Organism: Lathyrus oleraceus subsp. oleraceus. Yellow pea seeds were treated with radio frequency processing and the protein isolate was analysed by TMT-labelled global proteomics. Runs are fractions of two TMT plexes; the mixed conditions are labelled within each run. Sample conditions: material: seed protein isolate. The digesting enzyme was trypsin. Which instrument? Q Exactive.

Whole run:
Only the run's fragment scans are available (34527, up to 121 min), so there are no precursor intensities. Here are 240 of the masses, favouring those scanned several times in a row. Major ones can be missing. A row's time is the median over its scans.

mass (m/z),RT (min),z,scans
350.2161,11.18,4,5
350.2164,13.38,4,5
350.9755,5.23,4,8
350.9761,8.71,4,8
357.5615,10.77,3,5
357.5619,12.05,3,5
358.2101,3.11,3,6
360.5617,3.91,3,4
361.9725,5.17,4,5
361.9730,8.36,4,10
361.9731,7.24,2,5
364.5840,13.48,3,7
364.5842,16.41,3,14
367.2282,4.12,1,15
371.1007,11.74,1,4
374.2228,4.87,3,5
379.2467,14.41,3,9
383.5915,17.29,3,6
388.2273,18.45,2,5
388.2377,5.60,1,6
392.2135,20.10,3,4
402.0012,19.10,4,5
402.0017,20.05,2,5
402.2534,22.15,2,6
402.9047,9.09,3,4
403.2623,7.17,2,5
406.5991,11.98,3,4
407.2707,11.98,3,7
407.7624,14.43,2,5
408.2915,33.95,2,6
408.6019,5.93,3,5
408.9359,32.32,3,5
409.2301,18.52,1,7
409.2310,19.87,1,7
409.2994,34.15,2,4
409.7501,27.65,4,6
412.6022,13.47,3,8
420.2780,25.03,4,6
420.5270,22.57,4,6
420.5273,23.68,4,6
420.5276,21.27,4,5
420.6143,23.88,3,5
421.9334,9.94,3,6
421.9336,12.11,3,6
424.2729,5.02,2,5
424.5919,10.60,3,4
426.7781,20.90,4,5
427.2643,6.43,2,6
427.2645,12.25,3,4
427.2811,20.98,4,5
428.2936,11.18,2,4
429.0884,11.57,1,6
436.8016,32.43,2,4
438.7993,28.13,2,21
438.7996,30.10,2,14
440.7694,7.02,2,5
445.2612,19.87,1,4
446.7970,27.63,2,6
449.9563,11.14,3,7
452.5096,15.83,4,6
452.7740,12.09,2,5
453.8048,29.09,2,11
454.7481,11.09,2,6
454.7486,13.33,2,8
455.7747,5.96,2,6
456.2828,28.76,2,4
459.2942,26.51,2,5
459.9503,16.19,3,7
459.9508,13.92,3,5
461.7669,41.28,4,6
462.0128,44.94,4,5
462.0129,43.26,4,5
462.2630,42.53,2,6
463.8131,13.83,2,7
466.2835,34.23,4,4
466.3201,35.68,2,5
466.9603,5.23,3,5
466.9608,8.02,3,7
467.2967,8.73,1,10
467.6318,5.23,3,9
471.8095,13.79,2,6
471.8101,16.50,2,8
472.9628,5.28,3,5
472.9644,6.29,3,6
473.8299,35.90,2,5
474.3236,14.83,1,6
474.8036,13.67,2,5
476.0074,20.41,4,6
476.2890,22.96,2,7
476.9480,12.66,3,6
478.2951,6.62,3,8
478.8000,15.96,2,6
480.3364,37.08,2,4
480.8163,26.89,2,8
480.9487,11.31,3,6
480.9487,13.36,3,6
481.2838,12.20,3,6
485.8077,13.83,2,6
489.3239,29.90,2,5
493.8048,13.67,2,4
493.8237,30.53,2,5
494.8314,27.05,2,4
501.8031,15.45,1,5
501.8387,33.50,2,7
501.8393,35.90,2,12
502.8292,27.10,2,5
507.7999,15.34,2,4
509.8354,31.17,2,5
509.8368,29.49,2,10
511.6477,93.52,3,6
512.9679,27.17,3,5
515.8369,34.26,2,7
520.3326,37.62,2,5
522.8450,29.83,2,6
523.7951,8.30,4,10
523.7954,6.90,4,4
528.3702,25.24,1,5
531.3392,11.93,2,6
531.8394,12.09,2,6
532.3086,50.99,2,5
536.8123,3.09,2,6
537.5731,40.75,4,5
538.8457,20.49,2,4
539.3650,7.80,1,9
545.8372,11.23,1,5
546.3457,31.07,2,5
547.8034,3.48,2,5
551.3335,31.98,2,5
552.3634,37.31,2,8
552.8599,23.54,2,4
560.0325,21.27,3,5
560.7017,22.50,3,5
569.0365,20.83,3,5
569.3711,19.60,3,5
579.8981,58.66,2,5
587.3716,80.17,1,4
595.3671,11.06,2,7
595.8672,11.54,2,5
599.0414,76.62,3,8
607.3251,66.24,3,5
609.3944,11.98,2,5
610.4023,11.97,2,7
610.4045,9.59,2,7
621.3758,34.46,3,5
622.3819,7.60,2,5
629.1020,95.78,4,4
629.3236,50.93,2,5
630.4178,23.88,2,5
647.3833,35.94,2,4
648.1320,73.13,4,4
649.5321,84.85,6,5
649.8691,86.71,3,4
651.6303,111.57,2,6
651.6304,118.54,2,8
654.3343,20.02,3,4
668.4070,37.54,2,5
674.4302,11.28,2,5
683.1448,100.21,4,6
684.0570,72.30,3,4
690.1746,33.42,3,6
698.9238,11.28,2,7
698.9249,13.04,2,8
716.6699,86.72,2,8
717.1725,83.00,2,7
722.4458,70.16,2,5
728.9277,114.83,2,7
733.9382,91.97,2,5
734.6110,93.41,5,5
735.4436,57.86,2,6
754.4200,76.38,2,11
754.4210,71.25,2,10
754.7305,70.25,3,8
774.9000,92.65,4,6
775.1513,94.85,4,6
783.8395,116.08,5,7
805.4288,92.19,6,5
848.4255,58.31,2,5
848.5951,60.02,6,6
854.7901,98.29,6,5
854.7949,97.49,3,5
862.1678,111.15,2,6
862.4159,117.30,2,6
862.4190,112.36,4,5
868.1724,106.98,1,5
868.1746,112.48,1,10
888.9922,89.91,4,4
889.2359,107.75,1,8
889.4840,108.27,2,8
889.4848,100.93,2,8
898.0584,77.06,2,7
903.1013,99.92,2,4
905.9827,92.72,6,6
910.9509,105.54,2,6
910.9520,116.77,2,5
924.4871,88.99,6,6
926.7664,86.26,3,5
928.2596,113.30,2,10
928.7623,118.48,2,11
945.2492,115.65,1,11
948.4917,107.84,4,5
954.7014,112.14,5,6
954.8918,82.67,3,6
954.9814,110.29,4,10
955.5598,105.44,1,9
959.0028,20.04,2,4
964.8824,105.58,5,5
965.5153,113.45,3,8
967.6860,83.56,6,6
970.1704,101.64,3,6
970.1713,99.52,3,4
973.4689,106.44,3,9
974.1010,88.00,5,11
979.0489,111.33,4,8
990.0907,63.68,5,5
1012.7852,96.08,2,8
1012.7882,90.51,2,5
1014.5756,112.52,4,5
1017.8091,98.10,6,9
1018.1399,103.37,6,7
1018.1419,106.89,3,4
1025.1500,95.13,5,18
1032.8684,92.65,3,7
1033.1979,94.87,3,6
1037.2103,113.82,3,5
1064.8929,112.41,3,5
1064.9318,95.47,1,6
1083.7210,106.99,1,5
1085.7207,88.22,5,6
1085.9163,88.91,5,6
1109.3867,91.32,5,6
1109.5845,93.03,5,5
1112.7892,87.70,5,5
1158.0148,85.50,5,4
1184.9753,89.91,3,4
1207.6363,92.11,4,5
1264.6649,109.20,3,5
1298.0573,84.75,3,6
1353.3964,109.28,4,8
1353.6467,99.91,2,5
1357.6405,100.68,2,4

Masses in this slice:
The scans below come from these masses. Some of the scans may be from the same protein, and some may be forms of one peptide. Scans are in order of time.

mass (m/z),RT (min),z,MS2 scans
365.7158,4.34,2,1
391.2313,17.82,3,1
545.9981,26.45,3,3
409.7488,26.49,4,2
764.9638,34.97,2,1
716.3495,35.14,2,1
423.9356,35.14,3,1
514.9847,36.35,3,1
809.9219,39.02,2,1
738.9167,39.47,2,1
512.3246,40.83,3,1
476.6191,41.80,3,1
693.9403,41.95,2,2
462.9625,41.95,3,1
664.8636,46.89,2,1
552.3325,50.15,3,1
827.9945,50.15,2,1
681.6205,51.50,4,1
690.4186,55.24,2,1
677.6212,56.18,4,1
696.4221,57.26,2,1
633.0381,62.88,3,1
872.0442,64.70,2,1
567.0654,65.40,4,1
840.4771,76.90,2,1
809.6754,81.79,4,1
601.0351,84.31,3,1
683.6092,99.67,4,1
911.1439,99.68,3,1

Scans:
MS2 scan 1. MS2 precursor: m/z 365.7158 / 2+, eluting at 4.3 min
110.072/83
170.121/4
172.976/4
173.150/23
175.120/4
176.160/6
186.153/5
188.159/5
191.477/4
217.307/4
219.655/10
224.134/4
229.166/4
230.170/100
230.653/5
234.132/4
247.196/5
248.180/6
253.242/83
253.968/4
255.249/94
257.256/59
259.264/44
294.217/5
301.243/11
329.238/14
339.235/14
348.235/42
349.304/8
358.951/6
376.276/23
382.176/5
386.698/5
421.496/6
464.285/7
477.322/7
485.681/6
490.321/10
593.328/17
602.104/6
Possible sequences: no peptide assigned

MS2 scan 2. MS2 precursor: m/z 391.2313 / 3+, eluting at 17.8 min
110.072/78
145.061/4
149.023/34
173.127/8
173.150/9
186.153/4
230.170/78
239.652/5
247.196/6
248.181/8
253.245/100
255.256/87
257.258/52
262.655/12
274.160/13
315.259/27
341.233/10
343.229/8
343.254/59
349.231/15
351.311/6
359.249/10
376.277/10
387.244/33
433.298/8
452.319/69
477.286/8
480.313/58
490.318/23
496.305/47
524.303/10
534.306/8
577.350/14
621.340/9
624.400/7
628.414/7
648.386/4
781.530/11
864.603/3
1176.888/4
Possible sequences: unidentified

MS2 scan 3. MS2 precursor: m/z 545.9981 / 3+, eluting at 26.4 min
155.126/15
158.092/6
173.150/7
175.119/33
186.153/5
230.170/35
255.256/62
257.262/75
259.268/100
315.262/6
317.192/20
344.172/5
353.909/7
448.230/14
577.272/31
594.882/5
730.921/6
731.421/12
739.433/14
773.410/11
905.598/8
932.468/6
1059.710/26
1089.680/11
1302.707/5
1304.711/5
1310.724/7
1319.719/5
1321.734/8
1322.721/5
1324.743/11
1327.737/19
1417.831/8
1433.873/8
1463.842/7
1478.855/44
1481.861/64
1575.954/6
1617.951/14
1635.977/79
Possible sequences: {"[TMT6plex]-K[TMT6plex]K[TMT6plex]DESWR": "strong, 90%"}
From: Seed biotin-containing protein SBP65 (KIW84_057599, A0A9D4X1H4)
Ions assigned: y1-NH3 158.092; y1 175.119; whole tag 230.170; y2-NH3 344.172; y3 448.230; y4 577.272; b4++ 594.882; b3 1059.710; prec 1635.977

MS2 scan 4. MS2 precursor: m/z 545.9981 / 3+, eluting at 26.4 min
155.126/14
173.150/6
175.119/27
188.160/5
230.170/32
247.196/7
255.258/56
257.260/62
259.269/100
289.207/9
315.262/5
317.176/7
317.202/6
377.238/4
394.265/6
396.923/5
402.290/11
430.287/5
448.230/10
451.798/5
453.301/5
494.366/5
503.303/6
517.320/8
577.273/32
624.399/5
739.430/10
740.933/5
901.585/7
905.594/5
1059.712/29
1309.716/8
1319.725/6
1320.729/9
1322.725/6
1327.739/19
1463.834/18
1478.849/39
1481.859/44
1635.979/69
The same precursor as scan 3 and at about the same time. Shared peaks include that scan's b3, y1, y3 and y4.
Possible sequences: {"[TMT6plex]-K[TMT6plex]K[TMT6plex]DESWR": "strong, 90%"}
From: Seed biotin-containing protein SBP65 (KIW84_057599, A0A9D4X1H4)
Ions assigned: y1 175.119; whole tag 230.170; y3 448.230; y4 577.273; b3 1059.712; prec 1635.979

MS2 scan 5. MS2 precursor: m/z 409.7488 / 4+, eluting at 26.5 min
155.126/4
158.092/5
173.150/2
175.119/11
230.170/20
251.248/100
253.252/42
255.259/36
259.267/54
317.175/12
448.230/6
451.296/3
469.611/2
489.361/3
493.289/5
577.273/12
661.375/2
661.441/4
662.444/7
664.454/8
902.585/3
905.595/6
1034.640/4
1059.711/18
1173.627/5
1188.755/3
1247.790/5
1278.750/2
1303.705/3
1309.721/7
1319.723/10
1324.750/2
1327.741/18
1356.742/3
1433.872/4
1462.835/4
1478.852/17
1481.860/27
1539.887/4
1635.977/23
Same neutral mass as scan 3, in a different charge state and at about the same time. Shared peaks include scan 3's b3, y1, y3 and y4.
Possible sequences: {"[TMT6plex]-K[TMT6plex]K[TMT6plex]DESWR": "strong, 90%"}
From: Seed biotin-containing protein SBP65 (KIW84_057599, A0A9D4X1H4)
Ions assigned: y1-NH3 158.092; y1 175.119; whole tag 230.170; y3 448.230; y4 577.273; b3 1059.711; b4 1188.755; prec 1635.977

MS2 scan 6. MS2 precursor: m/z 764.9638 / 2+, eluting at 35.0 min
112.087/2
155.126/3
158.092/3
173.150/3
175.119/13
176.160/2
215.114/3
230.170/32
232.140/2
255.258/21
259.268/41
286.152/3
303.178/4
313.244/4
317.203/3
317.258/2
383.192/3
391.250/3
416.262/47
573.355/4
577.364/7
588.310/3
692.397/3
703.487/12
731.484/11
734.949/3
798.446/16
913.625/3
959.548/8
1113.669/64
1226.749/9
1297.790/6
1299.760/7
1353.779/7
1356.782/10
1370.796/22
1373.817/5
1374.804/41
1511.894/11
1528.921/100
Possible sequences: {"[TMT6plex]-SGK[TMT6plex]PIGDIAGR": "very strong, 99%"}
From: Seed biotin-containing protein SBP65 (KIW84_057599, A0A9D4X1H4)
Ions assigned: immonium R-NH3 112.087; y1-NH3 158.092; y1 175.119; y2-NH3 215.114; whole tag 230.170; y2 232.140; y3-NH3 286.152; y3 303.178; b1 317.203; internal PIGD 383.192; y4 416.262; y6 588.310; a3 703.487; b3 731.484; y8 798.446; b7 1113.669; b8 1226.749; b9 1297.790; prec 1528.921

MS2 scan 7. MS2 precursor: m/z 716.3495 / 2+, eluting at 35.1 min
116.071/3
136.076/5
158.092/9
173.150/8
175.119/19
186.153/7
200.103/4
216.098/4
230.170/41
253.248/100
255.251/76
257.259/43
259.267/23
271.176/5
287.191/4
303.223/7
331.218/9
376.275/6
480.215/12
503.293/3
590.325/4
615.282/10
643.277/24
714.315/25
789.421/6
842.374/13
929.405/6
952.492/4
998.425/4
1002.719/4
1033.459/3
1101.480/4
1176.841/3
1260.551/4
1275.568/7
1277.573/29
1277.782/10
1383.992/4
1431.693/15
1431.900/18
Possible sequences: {"[+229.1629]-TC[+45.9877]YAQSSQIR": "strong, 90%"}
From: Small ribosomal subunit protein eS1 (KIW84_046421, A0A9D5AY71)
Ions assigned: immonium Y 136.076; y1-NH3 158.092; y1 175.119; whole tag 230.170; y2-NH3 271.176; a1 303.223; b1 331.218; b2 480.215; y4 503.293; y5 590.325; a3 615.282; b3 643.277; b4 714.315; y7 789.421; b5 842.374; b6 929.405; y8 952.492; b7-H2O 998.425; y9 1101.480; prec 1431.693

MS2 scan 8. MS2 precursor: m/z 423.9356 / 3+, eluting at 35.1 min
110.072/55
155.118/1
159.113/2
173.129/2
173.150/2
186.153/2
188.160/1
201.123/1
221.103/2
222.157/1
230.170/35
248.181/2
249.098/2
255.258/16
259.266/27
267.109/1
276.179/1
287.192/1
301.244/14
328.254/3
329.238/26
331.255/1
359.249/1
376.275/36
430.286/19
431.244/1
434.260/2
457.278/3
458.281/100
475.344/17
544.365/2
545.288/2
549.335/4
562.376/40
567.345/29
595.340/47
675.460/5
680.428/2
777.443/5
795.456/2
Possible sequences: {"[TMT6plex]-VEHLSVK[TMT6plex]": "very strong, 99%"}
From: Seed biotin-containing protein SBP65 (KIW84_057599, A0A9D4X1H4)
Ions assigned: immonium H 110.072; internal LS-CO 173.129; internal LS 201.123; whole tag 230.170; internal EH-H2O 249.098; internal EH 267.109; a1 301.244; b1 329.238; y1-NH3 359.249; y1 376.275; a2 430.286; b2 458.281; y2 475.344; y3-H2O 544.365; y3 562.376; a3 567.345; b3 595.340; y4 675.460; b5-H2O 777.443; b5 795.456

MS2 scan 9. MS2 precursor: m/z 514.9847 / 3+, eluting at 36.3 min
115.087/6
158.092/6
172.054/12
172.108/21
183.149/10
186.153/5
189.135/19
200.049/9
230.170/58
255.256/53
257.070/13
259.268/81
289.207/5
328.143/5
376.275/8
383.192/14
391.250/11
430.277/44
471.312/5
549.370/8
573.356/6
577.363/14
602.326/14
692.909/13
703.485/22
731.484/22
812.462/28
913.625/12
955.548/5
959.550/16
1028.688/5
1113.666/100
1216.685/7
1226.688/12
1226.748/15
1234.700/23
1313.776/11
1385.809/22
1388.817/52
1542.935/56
Against scan 6, the neutral mass is about 14.02 Da heavier. Recurring here: scan 6's b3, b7 and b8. Shifted by that mass: scan 6's y1 to 189.135, y4 to 430.277, y6 to 602.326, y8 to 812.462.
Possible sequences: {"[TMT6plex]-SGK[TMT6plex]PIGDIAGR[Methyl]": "strong, 90%"}
From: Seed biotin-containing protein SBP65 (KIW84_057599, A0A9D4X1H4)
Ions assigned: y1-NH3 172.108; y1 189.135; whole tag 230.170; a1 289.207; internal PIGD 383.192; y4 430.277; b5++ 471.312; y6 602.326; a3 703.485; b3 731.484; y8 812.462; b7 1113.666; b8 1226.748; prec 1542.935

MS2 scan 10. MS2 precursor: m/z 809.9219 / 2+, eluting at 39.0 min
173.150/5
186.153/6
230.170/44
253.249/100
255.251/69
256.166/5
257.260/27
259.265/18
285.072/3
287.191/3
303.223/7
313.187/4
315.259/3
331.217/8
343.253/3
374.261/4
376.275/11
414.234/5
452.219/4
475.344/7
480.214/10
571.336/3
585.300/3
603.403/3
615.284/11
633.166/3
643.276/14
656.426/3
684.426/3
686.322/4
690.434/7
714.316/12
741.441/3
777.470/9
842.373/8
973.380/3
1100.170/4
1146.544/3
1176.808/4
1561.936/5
Possible sequences: {"[+229.1629]-TC[+45.9877]YAQSSQVK[+229.1629]": "strong, 90%"}
From: a variant or close relative of Small ribosomal subunit protein eS1 (KIW84_046421, A0A9D5AY71)
Ions assigned: whole tag 230.170; a1 303.223; b1 331.217; y1 376.275; a2 452.219; y2 475.344; b2 480.214; y3 603.403; a3 615.284; b3 643.276; a4 686.322; y4 690.434; b4 714.316; y5 777.470; b5 842.373

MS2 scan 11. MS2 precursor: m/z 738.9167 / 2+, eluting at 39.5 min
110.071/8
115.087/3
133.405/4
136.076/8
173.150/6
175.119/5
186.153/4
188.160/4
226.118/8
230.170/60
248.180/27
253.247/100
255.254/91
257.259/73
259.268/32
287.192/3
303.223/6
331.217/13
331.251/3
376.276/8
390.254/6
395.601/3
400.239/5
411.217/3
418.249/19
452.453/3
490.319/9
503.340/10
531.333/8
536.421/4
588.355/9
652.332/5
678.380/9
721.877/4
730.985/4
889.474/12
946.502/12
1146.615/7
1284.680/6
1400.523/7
Possible sequences: {"[TMT6plex]-TSLGPNGMNK[TMT6plex]": "very strong, 99%"}
From: CCT-theta (KIW84_061193, A0A9D4W3Q5)
Ions assigned: whole tag 230.170; a1 303.223; b1 331.217; y1 376.276; a2 390.254; b2-H2O 400.239; b2 418.249; y2 490.319; a3 503.340; b3 531.333; b4 588.355; y4 678.380; y6 889.474; y7 946.502; y9 1146.615

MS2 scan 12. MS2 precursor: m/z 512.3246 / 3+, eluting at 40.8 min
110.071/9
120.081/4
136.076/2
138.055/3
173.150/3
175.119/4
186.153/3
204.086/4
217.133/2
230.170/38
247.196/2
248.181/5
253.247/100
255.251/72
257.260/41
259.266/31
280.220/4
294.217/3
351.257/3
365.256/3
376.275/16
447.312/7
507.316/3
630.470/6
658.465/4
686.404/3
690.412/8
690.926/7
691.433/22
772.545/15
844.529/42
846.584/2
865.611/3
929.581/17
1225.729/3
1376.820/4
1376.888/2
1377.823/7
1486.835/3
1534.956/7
Possible sequences: {"[TMT6plex]-K[TMT6plex]AADPFAK[TMT6plex]": "very strong, 99%"}
From: Small ribosomal subunit protein eS1 (KIW84_046421, A0A9D5AY71)
Ions assigned: immonium F 120.081; whole tag 230.170; b1++ 294.217; b3++ 365.256; y1 376.275; y2 447.312; a2 630.470; b2 658.465; y4 691.433; b4 844.529; prec 1534.956

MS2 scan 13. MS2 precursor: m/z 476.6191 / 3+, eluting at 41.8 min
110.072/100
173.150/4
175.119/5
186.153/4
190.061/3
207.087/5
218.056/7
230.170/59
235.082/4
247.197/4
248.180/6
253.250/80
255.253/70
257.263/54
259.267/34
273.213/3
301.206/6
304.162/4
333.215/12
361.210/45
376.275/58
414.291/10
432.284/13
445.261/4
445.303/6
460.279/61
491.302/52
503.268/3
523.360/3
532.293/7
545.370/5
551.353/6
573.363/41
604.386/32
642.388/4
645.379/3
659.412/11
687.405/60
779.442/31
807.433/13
Possible sequences: {"[TMT6plex]-MVINHLDK[TMT6plex]": "very strong, 99%"}
From: CCT-theta (KIW84_061193, A0A9D4W3Q5)
Ions assigned: immonium H 110.072; whole tag 230.170; a1 333.215; b1 361.210; y1 376.275; a2 432.284; b2 460.279; y2 491.302; a3 545.370; b3 573.363; y3 604.386; a4 659.412; b4 687.405; b5-NH3 807.433

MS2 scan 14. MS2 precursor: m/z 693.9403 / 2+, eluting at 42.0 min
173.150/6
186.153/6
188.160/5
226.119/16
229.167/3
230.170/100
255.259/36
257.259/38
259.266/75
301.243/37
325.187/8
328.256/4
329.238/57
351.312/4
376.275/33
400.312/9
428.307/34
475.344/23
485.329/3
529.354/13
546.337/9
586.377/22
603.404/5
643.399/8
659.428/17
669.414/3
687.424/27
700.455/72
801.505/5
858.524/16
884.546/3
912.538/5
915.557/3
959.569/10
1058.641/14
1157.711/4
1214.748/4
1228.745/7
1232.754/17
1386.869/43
Possible sequences: {"[TMT6plex]-VVTGTPQVK[TMT6plex]": "very strong, 99%"}
From: Seed biotin-containing protein SBP65 (KIW84_057599, A0A9D4X1H4)
Ions assigned: internal PQ 226.119; whole tag 230.170; a1 301.243; internal PQV 325.187; b1 329.238; y1 376.275; a2 400.312; b2 428.307; y2 475.344; b3 529.354; b4 586.377; y3 603.404; a5 659.428; b5-H2O 669.414; b5 687.424; y4 700.455; y5 801.505; y6 858.524; a7 884.546; b7 912.538; y7 959.569; y8 1058.641; prec 1386.869

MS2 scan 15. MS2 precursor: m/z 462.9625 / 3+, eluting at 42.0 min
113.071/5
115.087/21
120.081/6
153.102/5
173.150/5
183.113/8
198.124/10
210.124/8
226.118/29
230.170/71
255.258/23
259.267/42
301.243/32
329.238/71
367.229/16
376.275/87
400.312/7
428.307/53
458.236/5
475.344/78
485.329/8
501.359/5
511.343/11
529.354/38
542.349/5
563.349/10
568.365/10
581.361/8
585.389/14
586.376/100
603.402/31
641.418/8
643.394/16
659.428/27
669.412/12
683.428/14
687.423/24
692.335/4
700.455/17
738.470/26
The same neutral mass as scan 14, in a different charge state and at about the same time. Shared peaks include scan 14's b2, b3, b4, b5, y1, y2, y3 and y4.
Possible sequences: {"[TMT6plex]-VVTGTPQVK[TMT6plex]": "very strong, 99%"}
From: Seed biotin-containing protein SBP65 (KIW84_057599, A0A9D4X1H4)
Ions assigned: internal PQ-CO 198.124; internal PQ 226.118; whole tag 230.170; a1 301.243; b1 329.238; y1 376.275; a2 400.312; b2 428.307; y2 475.344; a3 501.359; b3-H2O 511.343; b3 529.354; b4-H2O 568.365; y3-H2O 585.389; b4 586.376; y3 603.402; a5 659.428; b5-H2O 669.412; y4-NH3 683.428; b5 687.423; y4 700.455

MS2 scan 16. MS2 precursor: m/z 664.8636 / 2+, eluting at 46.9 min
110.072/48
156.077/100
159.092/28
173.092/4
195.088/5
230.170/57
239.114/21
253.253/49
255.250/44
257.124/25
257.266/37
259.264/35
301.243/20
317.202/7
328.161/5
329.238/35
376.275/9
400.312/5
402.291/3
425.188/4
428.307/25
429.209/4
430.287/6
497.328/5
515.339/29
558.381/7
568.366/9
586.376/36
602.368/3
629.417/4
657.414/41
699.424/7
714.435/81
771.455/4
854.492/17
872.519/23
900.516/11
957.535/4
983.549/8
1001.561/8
Possible sequences: {"[TMT6plex]-VVSAAGWTATH": "very strong, 99%"}
From: Seed biotin-containing protein SBP65 (KIW84_057599, A0A9D4X1H4)
Ions assigned: immonium H 110.072; y1 156.077; immonium W 159.092; internal TA 173.092; whole tag 230.170; y2-H2O 239.114; y2 257.124; a1 301.243; y3 328.161; b1 329.238; a2 400.312; b2 428.307; y4 429.209; b3-H2O 497.328; b3 515.339; a4 558.381; b4-H2O 568.366; b4 586.376; a5 629.417; b5 657.414; b6 714.435; a7 872.519; b7 900.516; b8-H2O 983.549; b8 1001.561

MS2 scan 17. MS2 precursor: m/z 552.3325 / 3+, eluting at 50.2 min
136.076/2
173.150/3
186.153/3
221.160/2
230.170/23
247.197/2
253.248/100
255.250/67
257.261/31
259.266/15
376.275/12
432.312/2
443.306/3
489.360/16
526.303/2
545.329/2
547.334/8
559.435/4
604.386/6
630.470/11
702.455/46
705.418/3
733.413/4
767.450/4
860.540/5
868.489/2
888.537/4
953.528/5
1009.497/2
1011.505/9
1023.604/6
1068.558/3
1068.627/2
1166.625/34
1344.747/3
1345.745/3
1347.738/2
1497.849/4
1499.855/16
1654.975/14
Possible sequences: {"[TMT6plex]-K[TMT6plex]DWYDIK[TMT6plex]": "very strong, 99%"}
From: Small ribosomal subunit protein eS1 (KIW84_046421, A0A9D5AY71)
Ions assigned: immonium Y 136.076; whole tag 230.170; y1 376.275; y2 489.360; b4++ 526.303; a1 559.435; y3 604.386; b2 702.455; y4 767.450; a3 860.540; b3 888.537; y5 953.528; y6 1068.558; b5 1166.625; prec 1654.975

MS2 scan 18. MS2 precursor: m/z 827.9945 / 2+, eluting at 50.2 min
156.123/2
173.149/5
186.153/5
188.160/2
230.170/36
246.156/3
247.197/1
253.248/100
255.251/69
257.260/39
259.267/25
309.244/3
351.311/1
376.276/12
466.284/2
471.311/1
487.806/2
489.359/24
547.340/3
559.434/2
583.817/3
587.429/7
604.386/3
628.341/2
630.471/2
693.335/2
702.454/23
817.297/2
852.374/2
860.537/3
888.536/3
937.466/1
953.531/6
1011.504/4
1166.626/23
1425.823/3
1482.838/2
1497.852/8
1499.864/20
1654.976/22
Same neutral mass as scan 17, in a different charge state and at about the same time. Shared peaks include that scan's b2, b3, b5, y1, y2, y3 and y5.
Possible sequences: {"[TMT6plex]-K[TMT6plex]DWYDIK[TMT6plex]": "very strong, 99%"}
From: Small ribosomal subunit protein eS1 (KIW84_046421, A0A9D5AY71)
Ions assigned: whole tag 230.170; y1 376.276; y2 489.359; a1 559.434; b5++ 583.817; b1 587.429; y3 604.386; b2 702.454; a3 860.537; b3 888.536; y5 953.531; b5 1166.626; prec 1654.976

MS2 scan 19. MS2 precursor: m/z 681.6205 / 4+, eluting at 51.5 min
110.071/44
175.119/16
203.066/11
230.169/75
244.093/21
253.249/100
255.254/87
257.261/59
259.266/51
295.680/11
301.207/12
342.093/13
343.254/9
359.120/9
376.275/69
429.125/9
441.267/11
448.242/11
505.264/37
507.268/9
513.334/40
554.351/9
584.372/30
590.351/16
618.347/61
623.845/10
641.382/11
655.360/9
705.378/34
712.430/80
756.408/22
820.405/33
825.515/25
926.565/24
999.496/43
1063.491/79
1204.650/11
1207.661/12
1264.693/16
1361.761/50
Possible sequences: {"[TMT6plex]-AM[Oxidation]GLSDQDIVALSGGHTIGAAHK[TMT6plex]": "very strong, 99%"}
From: L-ascorbate peroxidase, cytosolic (APX1, P48534)
Ions assigned: immonium H 110.071; internal SD 203.066; whole tag 230.169; internal DQ 244.093; b1 301.207; internal DQD 359.120; y1 376.275; b3-CH4SO 441.267; b2 448.242; b3 505.264; y2 513.334; b4-CH4SO 554.351; y3 584.372; a4 590.351; b4 618.347; y11-H2O++ 623.845; b5-CH4SO 641.382; b5 705.378; y5 712.430; b6-CH4SO 756.408; b6 820.405; y6 825.515; y7 926.565; b8-CH4SO 999.496; b8 1063.491; y11 1264.693

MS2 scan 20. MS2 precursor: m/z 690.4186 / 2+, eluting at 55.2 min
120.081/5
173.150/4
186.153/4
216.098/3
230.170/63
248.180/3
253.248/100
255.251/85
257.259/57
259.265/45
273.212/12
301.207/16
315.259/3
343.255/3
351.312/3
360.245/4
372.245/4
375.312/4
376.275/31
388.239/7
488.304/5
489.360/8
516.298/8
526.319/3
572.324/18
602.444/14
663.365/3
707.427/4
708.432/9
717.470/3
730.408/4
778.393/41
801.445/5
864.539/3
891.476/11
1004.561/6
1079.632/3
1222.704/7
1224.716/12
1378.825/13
Possible sequences: {"[TMT6plex]-ASQFDLIK[TMT6plex]": "very strong, 99%"}
From: N-acyl-aliphatic-L-amino acid amidohydrolase (KIW84_063188, A0A9D5A6G7)
Ions assigned: immonium F 120.081; whole tag 230.170; a1 273.212; b1 301.207; a2 360.245; y1 376.275; b2 388.239; a3 488.304; y2 489.360; b3 516.298; y3 602.444; b4 663.365; y4 717.470; b5 778.393; y5 864.539; b6 891.476; b7 1004.561; y7 1079.632

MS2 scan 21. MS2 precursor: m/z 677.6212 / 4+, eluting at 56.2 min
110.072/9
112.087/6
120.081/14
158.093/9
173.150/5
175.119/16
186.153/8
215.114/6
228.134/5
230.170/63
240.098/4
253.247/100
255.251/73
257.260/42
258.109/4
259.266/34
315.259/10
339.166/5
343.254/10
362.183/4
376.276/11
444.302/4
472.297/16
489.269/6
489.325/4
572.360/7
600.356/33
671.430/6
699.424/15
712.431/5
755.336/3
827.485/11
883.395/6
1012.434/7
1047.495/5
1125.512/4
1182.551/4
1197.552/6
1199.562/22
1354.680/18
Relative to scan 19, this peptide measures about 16.00 Da lighter. Recurring here: that scan's y1 and y5. Shifted by that mass: that scan's b3 to 489.269, b8 to 1047.495.
Possible sequences: {"[TMT6plex]-AMGLSDQDIVALSGGHTIGAAHK[TMT6plex]": "weak, 60%"}
From: L-ascorbate peroxidase, cytosolic (APX1, P48534), if the peptide is right
Ions assigned: immonium H 110.072; whole tag 230.170; y1 376.276; b3 489.269; y5 712.431; b8 1047.495

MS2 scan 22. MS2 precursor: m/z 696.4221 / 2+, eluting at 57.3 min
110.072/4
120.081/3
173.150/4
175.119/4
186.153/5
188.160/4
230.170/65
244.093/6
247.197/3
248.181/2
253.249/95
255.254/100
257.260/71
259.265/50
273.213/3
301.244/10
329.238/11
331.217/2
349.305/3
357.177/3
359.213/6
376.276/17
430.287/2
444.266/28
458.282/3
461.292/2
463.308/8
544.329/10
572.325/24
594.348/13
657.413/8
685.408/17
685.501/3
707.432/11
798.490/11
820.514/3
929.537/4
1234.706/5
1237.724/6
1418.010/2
Possible sequences: {"[TMT6plex]-VDQIIMSK[TMT6plex]": "very strong, 99%"}
From: CCT-theta (KIW84_061193, A0A9D4W3Q5)
Ions assigned: whole tag 230.170; a1 301.244; b1 329.238; internal DQI 357.177; y1 376.276; b2 444.266; y2 463.308; a3 544.329; b3 572.325; y3 594.348; a4 657.413; b4 685.408; y4 707.432; b5 798.490; y5 820.514; b6 929.537

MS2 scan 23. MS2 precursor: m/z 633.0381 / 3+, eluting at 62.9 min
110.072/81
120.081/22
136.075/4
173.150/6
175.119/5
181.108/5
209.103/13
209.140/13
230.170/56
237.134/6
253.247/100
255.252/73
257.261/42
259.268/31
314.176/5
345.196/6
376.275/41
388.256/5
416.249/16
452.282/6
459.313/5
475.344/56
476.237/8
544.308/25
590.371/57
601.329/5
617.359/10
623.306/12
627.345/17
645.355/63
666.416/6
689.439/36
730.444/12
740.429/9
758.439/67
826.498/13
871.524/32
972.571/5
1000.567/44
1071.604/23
Possible sequences: {"[TMT6plex]-WQTLIEAHVDVK[TMT6plex]": "very strong, 99%"}
From: Small ribosomal subunit protein eS1 (KIW84_046421, A0A9D5AY71)
Ions assigned: immonium H 110.072; internal AH-CO 181.108; internal AH 209.103; internal HV-CO 209.140; whole tag 230.170; internal HV 237.134; y1 376.275; a1 388.256; b1 416.249; y2 475.344; b2 544.308; y3 590.371; a3 617.359; b3-H2O 627.345; b3 645.355; y4 689.439; a4 730.444; b4-H2O 740.429; b4 758.439; y5 826.498; b5 871.524; a6 972.571; b6 1000.567; b7 1071.604

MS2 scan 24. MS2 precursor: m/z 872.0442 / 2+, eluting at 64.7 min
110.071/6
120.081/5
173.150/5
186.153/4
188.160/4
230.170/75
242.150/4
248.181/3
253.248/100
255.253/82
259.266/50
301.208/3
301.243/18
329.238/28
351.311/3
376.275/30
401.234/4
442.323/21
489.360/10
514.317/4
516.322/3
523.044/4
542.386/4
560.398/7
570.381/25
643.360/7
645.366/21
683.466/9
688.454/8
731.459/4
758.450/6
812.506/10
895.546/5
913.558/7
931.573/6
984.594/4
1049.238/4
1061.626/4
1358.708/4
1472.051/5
Possible sequences: {"[TMT6plex]-VLQLETAAGAAIK[TMT6plex]": "very strong, 99%"}
From: UTP--glucose-1-phosphate uridylyltransferase (KIW84_054109, A0A9D4WWS8)
Ions assigned: whole tag 230.170; a1 301.243; b1 329.238; y1 376.275; b2 442.323; y2 489.360; a3 542.386; y3 560.398; b3 570.381; b4 683.466; y5 688.454; b5 812.506; b6-H2O 895.546; b6 913.558; y8 931.573; b7 984.594

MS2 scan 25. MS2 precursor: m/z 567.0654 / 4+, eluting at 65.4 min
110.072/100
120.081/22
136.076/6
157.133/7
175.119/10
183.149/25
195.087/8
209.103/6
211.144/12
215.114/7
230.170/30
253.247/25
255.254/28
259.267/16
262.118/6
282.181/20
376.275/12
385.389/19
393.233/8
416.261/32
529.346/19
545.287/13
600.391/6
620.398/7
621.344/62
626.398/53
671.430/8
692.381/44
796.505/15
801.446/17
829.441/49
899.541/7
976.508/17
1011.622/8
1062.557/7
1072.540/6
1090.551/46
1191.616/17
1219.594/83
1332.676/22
Possible sequences: {"[TMT6plex]-YLDAHFNELHGLPIAIGR": "very strong, 99%"}
From: Plant intracellular Ras-group- LRR protein 1 (KIW84_053441, A0A9D4WV31)
Ions assigned: immonium H 110.072; immonium F 120.081; immonium Y 136.076; y1 175.119; internal LP-CO 183.149; internal HG 195.087; internal AH 209.103; internal LP 211.144; y2-NH3 215.114; whole tag 230.170; internal FN 262.118; internal PIA 282.181; b1 393.233; y4 416.261; y5 529.346; b3 621.344; y6 626.398; b4 692.381; y8 796.505; a5 801.446; b5 829.441; b6 976.508; a7 1062.557; b7-H2O 1072.540; b7 1090.551; b8 1219.594; b9 1332.676

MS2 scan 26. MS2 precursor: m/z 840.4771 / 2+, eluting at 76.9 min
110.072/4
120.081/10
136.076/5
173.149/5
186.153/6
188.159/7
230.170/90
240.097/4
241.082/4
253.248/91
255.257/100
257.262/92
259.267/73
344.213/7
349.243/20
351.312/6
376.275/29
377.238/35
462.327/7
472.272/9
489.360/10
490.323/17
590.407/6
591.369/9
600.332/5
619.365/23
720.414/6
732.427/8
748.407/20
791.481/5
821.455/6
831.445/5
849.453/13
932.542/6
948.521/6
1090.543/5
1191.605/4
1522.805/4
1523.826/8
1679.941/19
Possible sequences: no confident match

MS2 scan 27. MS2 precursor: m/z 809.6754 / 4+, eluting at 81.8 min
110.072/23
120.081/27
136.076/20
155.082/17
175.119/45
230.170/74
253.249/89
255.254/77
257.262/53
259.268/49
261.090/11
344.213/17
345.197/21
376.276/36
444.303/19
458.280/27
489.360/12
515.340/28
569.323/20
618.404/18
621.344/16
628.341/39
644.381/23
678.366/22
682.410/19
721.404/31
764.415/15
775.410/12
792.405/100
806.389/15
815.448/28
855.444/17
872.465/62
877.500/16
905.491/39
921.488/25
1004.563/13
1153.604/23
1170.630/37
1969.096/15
Possible sequences: {"[TMT6plex]-TLAENGGLNAMEIISSLYAEHASGNSK[TMT6plex]": "strong, 90%"}
From: CCT-theta (KIW84_061193, A0A9D4W3Q5)
Ions assigned: immonium H 110.072; immonium Y 136.076; whole tag 230.170; y1 376.276; b2 444.303; b3 515.340; b4 644.381; y5 721.404; y6-NH3 775.410; b6 815.448; b7-NH3 855.444; b7 872.465; b10-NH3 1153.604; b10 1170.630

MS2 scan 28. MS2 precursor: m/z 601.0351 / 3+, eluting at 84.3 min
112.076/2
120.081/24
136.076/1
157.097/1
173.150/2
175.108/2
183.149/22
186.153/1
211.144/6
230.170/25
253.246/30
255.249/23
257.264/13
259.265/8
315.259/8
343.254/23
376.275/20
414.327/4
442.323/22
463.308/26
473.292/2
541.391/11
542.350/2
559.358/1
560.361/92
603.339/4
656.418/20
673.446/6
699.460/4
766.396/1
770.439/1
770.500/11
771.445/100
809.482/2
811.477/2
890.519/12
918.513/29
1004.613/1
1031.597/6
Possible sequences: {"[TMT6plex]-LVVDDFLPLPSK[TMT6plex]": "very strong, 99%"}
From: UTP--glucose-1-phosphate uridylyltransferase (KIW84_054109, A0A9D4WWS8)
Ions assigned: immonium F 120.081; internal LP-CO 183.149; internal LP 211.144; whole tag 230.170; a1 315.259; b1 343.254; y1 376.275; a2 414.327; b2 442.323; y2 463.308; b3 541.391; y3-H2O 542.350; y3 560.361; b4 656.418; y4 673.446; y5 770.500; b5 771.445; a6 890.519; b6 918.513; b7 1031.597

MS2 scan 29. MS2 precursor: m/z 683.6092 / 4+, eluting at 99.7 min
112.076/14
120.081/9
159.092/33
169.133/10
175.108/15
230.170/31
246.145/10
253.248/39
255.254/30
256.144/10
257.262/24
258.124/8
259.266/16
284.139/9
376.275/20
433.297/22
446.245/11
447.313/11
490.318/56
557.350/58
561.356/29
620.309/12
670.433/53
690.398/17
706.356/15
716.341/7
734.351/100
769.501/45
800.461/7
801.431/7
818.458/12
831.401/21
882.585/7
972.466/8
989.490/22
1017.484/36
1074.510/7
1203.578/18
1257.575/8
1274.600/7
Possible sequences: {"[TMT6plex]-TDSSNPWWALLENAVQEAGGK[TMT6plex]": "very strong, 99%"}
From: N-acyl-aliphatic-L-amino acid amidohydrolase (KIW84_063188, A0A9D5A6G7)
Ions assigned: immonium W 159.092; whole tag 230.170; internal PW-CO 256.144; internal WA 258.124; internal PW 284.139; y1 376.275; y2 433.297; b2 446.245; y3 490.318; y4 561.356; b4 620.309; y5 690.398; a5 706.356; b5-H2O 716.341; b5 734.351; y6-NH3 801.431; y6 818.458; b6 831.401; a7 989.490; b7 1017.484; b9-NH3 1257.575; b9 1274.600

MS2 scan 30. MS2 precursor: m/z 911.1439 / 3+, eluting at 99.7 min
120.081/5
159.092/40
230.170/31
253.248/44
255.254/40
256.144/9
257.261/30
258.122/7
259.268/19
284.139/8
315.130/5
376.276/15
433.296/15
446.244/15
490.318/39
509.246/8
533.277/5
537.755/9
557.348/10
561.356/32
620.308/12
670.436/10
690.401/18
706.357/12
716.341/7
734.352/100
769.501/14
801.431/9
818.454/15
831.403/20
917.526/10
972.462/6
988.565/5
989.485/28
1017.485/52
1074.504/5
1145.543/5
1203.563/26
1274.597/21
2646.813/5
The same neutral mass as scan 29, in a different charge state and at about the same time. The peaks in common include scan 29's b7, b9, y1, y2, y3, y4, y5 and y6.
Possible sequences: {"[TMT6plex]-TDSSNPWWALLENAVQEAGGK[TMT6plex]": "very strong, 99%"}
From: N-acyl-aliphatic-L-amino acid amidohydrolase (KIW84_063188, A0A9D5A6G7)
Ions assigned: immonium W 159.092; whole tag 230.170; internal PW-CO 256.144; internal WA 258.122; internal PW 284.139; internal ENA 315.130; y1 376.276; y2 433.296; b2 446.244; y3 490.318; b3 533.277; y4 561.356; b4 620.308; y5 690.401; a5 706.357; b5-H2O 716.341; b5 734.352; y6-NH3 801.431; y6 818.454; b6 831.403; y7 917.526; y8 988.565; a7 989.485; b7 1017.485; b8 1203.563; b9 1274.597

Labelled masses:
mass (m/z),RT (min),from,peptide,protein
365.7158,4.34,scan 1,not assigned,-
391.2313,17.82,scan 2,not assigned,-
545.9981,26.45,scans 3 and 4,[TMT6plex]-K[TMT6plex]K[TMT6plex]DESWR,Seed biotin-containing protein SBP65 (A0A9D4X1H4)
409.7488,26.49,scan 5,[TMT6plex]-K[TMT6plex]K[TMT6plex]DESWR,Seed biotin-containing protein SBP65 (A0A9D4X1H4)
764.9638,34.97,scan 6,[TMT6plex]-SGK[TMT6plex]PIGDIAGR,Seed biotin-containing protein SBP65 (A0A9D4X1H4)
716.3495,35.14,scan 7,[+229.1629]-TC[+45.9877]YAQSSQIR,Small ribosomal subunit protein eS1 (A0A9D5AY71)
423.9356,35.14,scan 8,[TMT6plex]-VEHLSVK[TMT6plex],Seed biotin-containing protein SBP65 (A0A9D4X1H4)
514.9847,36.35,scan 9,[TMT6plex]-SGK[TMT6plex]PIGDIAGR[Methyl],Seed biotin-containing protein SBP65 (A0A9D4X1H4)
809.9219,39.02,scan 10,[+229.1629]-TC[+45.9877]YAQSSQVK[+229.1629],a variant or close relative of Small ribosomal subunit protein eS1 (A0A9D5AY71)
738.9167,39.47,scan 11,[TMT6plex]-TSLGPNGMNK[TMT6plex],CCT-theta (A0A9D4W3Q5)
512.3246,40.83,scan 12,[TMT6plex]-K[TMT6plex]AADPFAK[TMT6plex],Small ribosomal subunit protein eS1 (A0A9D5AY71)
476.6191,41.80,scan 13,[TMT6plex]-MVINHLDK[TMT6plex],CCT-theta (A0A9D4W3Q5)
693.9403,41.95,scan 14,[TMT6plex]-VVTGTPQVK[TMT6plex],Seed biotin-containing protein SBP65 (A0A9D4X1H4)
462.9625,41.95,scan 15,[TMT6plex]-VVTGTPQVK[TMT6plex],Seed biotin-containing protein SBP65 (A0A9D4X1H4)
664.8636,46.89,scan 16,[TMT6plex]-VVSAAGWTATH,Seed biotin-containing protein SBP65 (A0A9D4X1H4)
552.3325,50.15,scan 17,[TMT6plex]-K[TMT6plex]DWYDIK[TMT6plex],Small ribosomal subunit protein eS1 (A0A9D5AY71)
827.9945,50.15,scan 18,[TMT6plex]-K[TMT6plex]DWYDIK[TMT6plex],Small ribosomal subunit protein eS1 (A0A9D5AY71)
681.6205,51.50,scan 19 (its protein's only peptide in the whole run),[TMT6plex]-AM[Oxidation]GLSDQDIVALSGGHTIGAAHK[TMT6plex],APX1 (rests on one peptide)
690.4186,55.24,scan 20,[TMT6plex]-ASQFDLIK[TMT6plex],N-acyl-aliphatic-L-amino acid amidohydrolase (A0A9D5A6G7)
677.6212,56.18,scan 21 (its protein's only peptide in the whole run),[TMT6plex]-AMGLSDQDIVALSGGHTIGAAHK[TMT6plex] (uncertain),"APX1, if the peptide is right (rests on one peptide)"
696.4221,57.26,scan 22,[TMT6plex]-VDQIIMSK[TMT6plex],CCT-theta (A0A9D4W3Q5)
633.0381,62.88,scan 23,[TMT6plex]-WQTLIEAHVDVK[TMT6plex],Small ribosomal subunit protein eS1 (A0A9D5AY71)
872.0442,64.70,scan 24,[TMT6plex]-VLQLETAAGAAIK[TMT6plex],UTP--glucose-1-phosphate uridylyltransferase (A0A9D4WWS8)
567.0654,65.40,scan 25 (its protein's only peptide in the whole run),[TMT6plex]-YLDAHFNELHGLPIAIGR,Plant intracellular Ras-group- LRR protein 1 (A0A9D4WV31) (rests on one peptide)
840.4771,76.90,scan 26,not assigned,-
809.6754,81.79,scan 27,[TMT6plex]-TLAENGGLNAMEIISSLYAEHASGNSK[TMT6plex],CCT-theta (A0A9D4W3Q5)
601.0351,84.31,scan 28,[TMT6plex]-LVVDDFLPLPSK[TMT6plex],UTP--glucose-1-phosphate uridylyltransferase (A0A9D4WWS8)
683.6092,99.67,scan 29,[TMT6plex]-TDSSNPWWALLENAVQEAGGK[TMT6plex],N-acyl-aliphatic-L-amino acid amidohydrolase (A0A9D5A6G7)
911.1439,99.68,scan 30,[TMT6plex]-TDSSNPWWALLENAVQEAGGK[TMT6plex],N-acyl-aliphatic-L-amino acid amidohydrolase (A0A9D5A6G7)

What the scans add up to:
- Scans 3, 4, 5, 6, 8, 9, 14, 15 and 16: 5 peptides of Seed biotin-containing protein SBP65 (KIW84_057599, A0A9D4X1H4). These scans cover residues 32-38, 60-70, 124-132, 389-399 and 456-462 of its 584 residues.
- Scans 7, 10, 12, 17, 18 and 23: 5 peptides of Small ribosomal subunit protein eS1 (KIW84_046421, A0A9D5AY71) or of its close relatives.
- Scans 11, 13, 22 and 27: 4 peptides of CCT-theta (KIW84_061193, A0A9D4W3Q5). These scans cover residues 46-63, 455-481 and 523-530 of its 547 residues.
- Scans 20, 29 and 30: 2 peptides of N-acyl-aliphatic-L-amino acid amidohydrolase (KIW84_063188, A0A9D5A6G7). These scans cover residues 251-258 and 351-371 of its 449 residues.
- Scans 24 and 28: 2 peptides of UTP--glucose-1-phosphate uridylyltransferase (KIW84_054109, A0A9D4WWS8). These scans cover residues 174-185 and 335-347 of its 475 residues.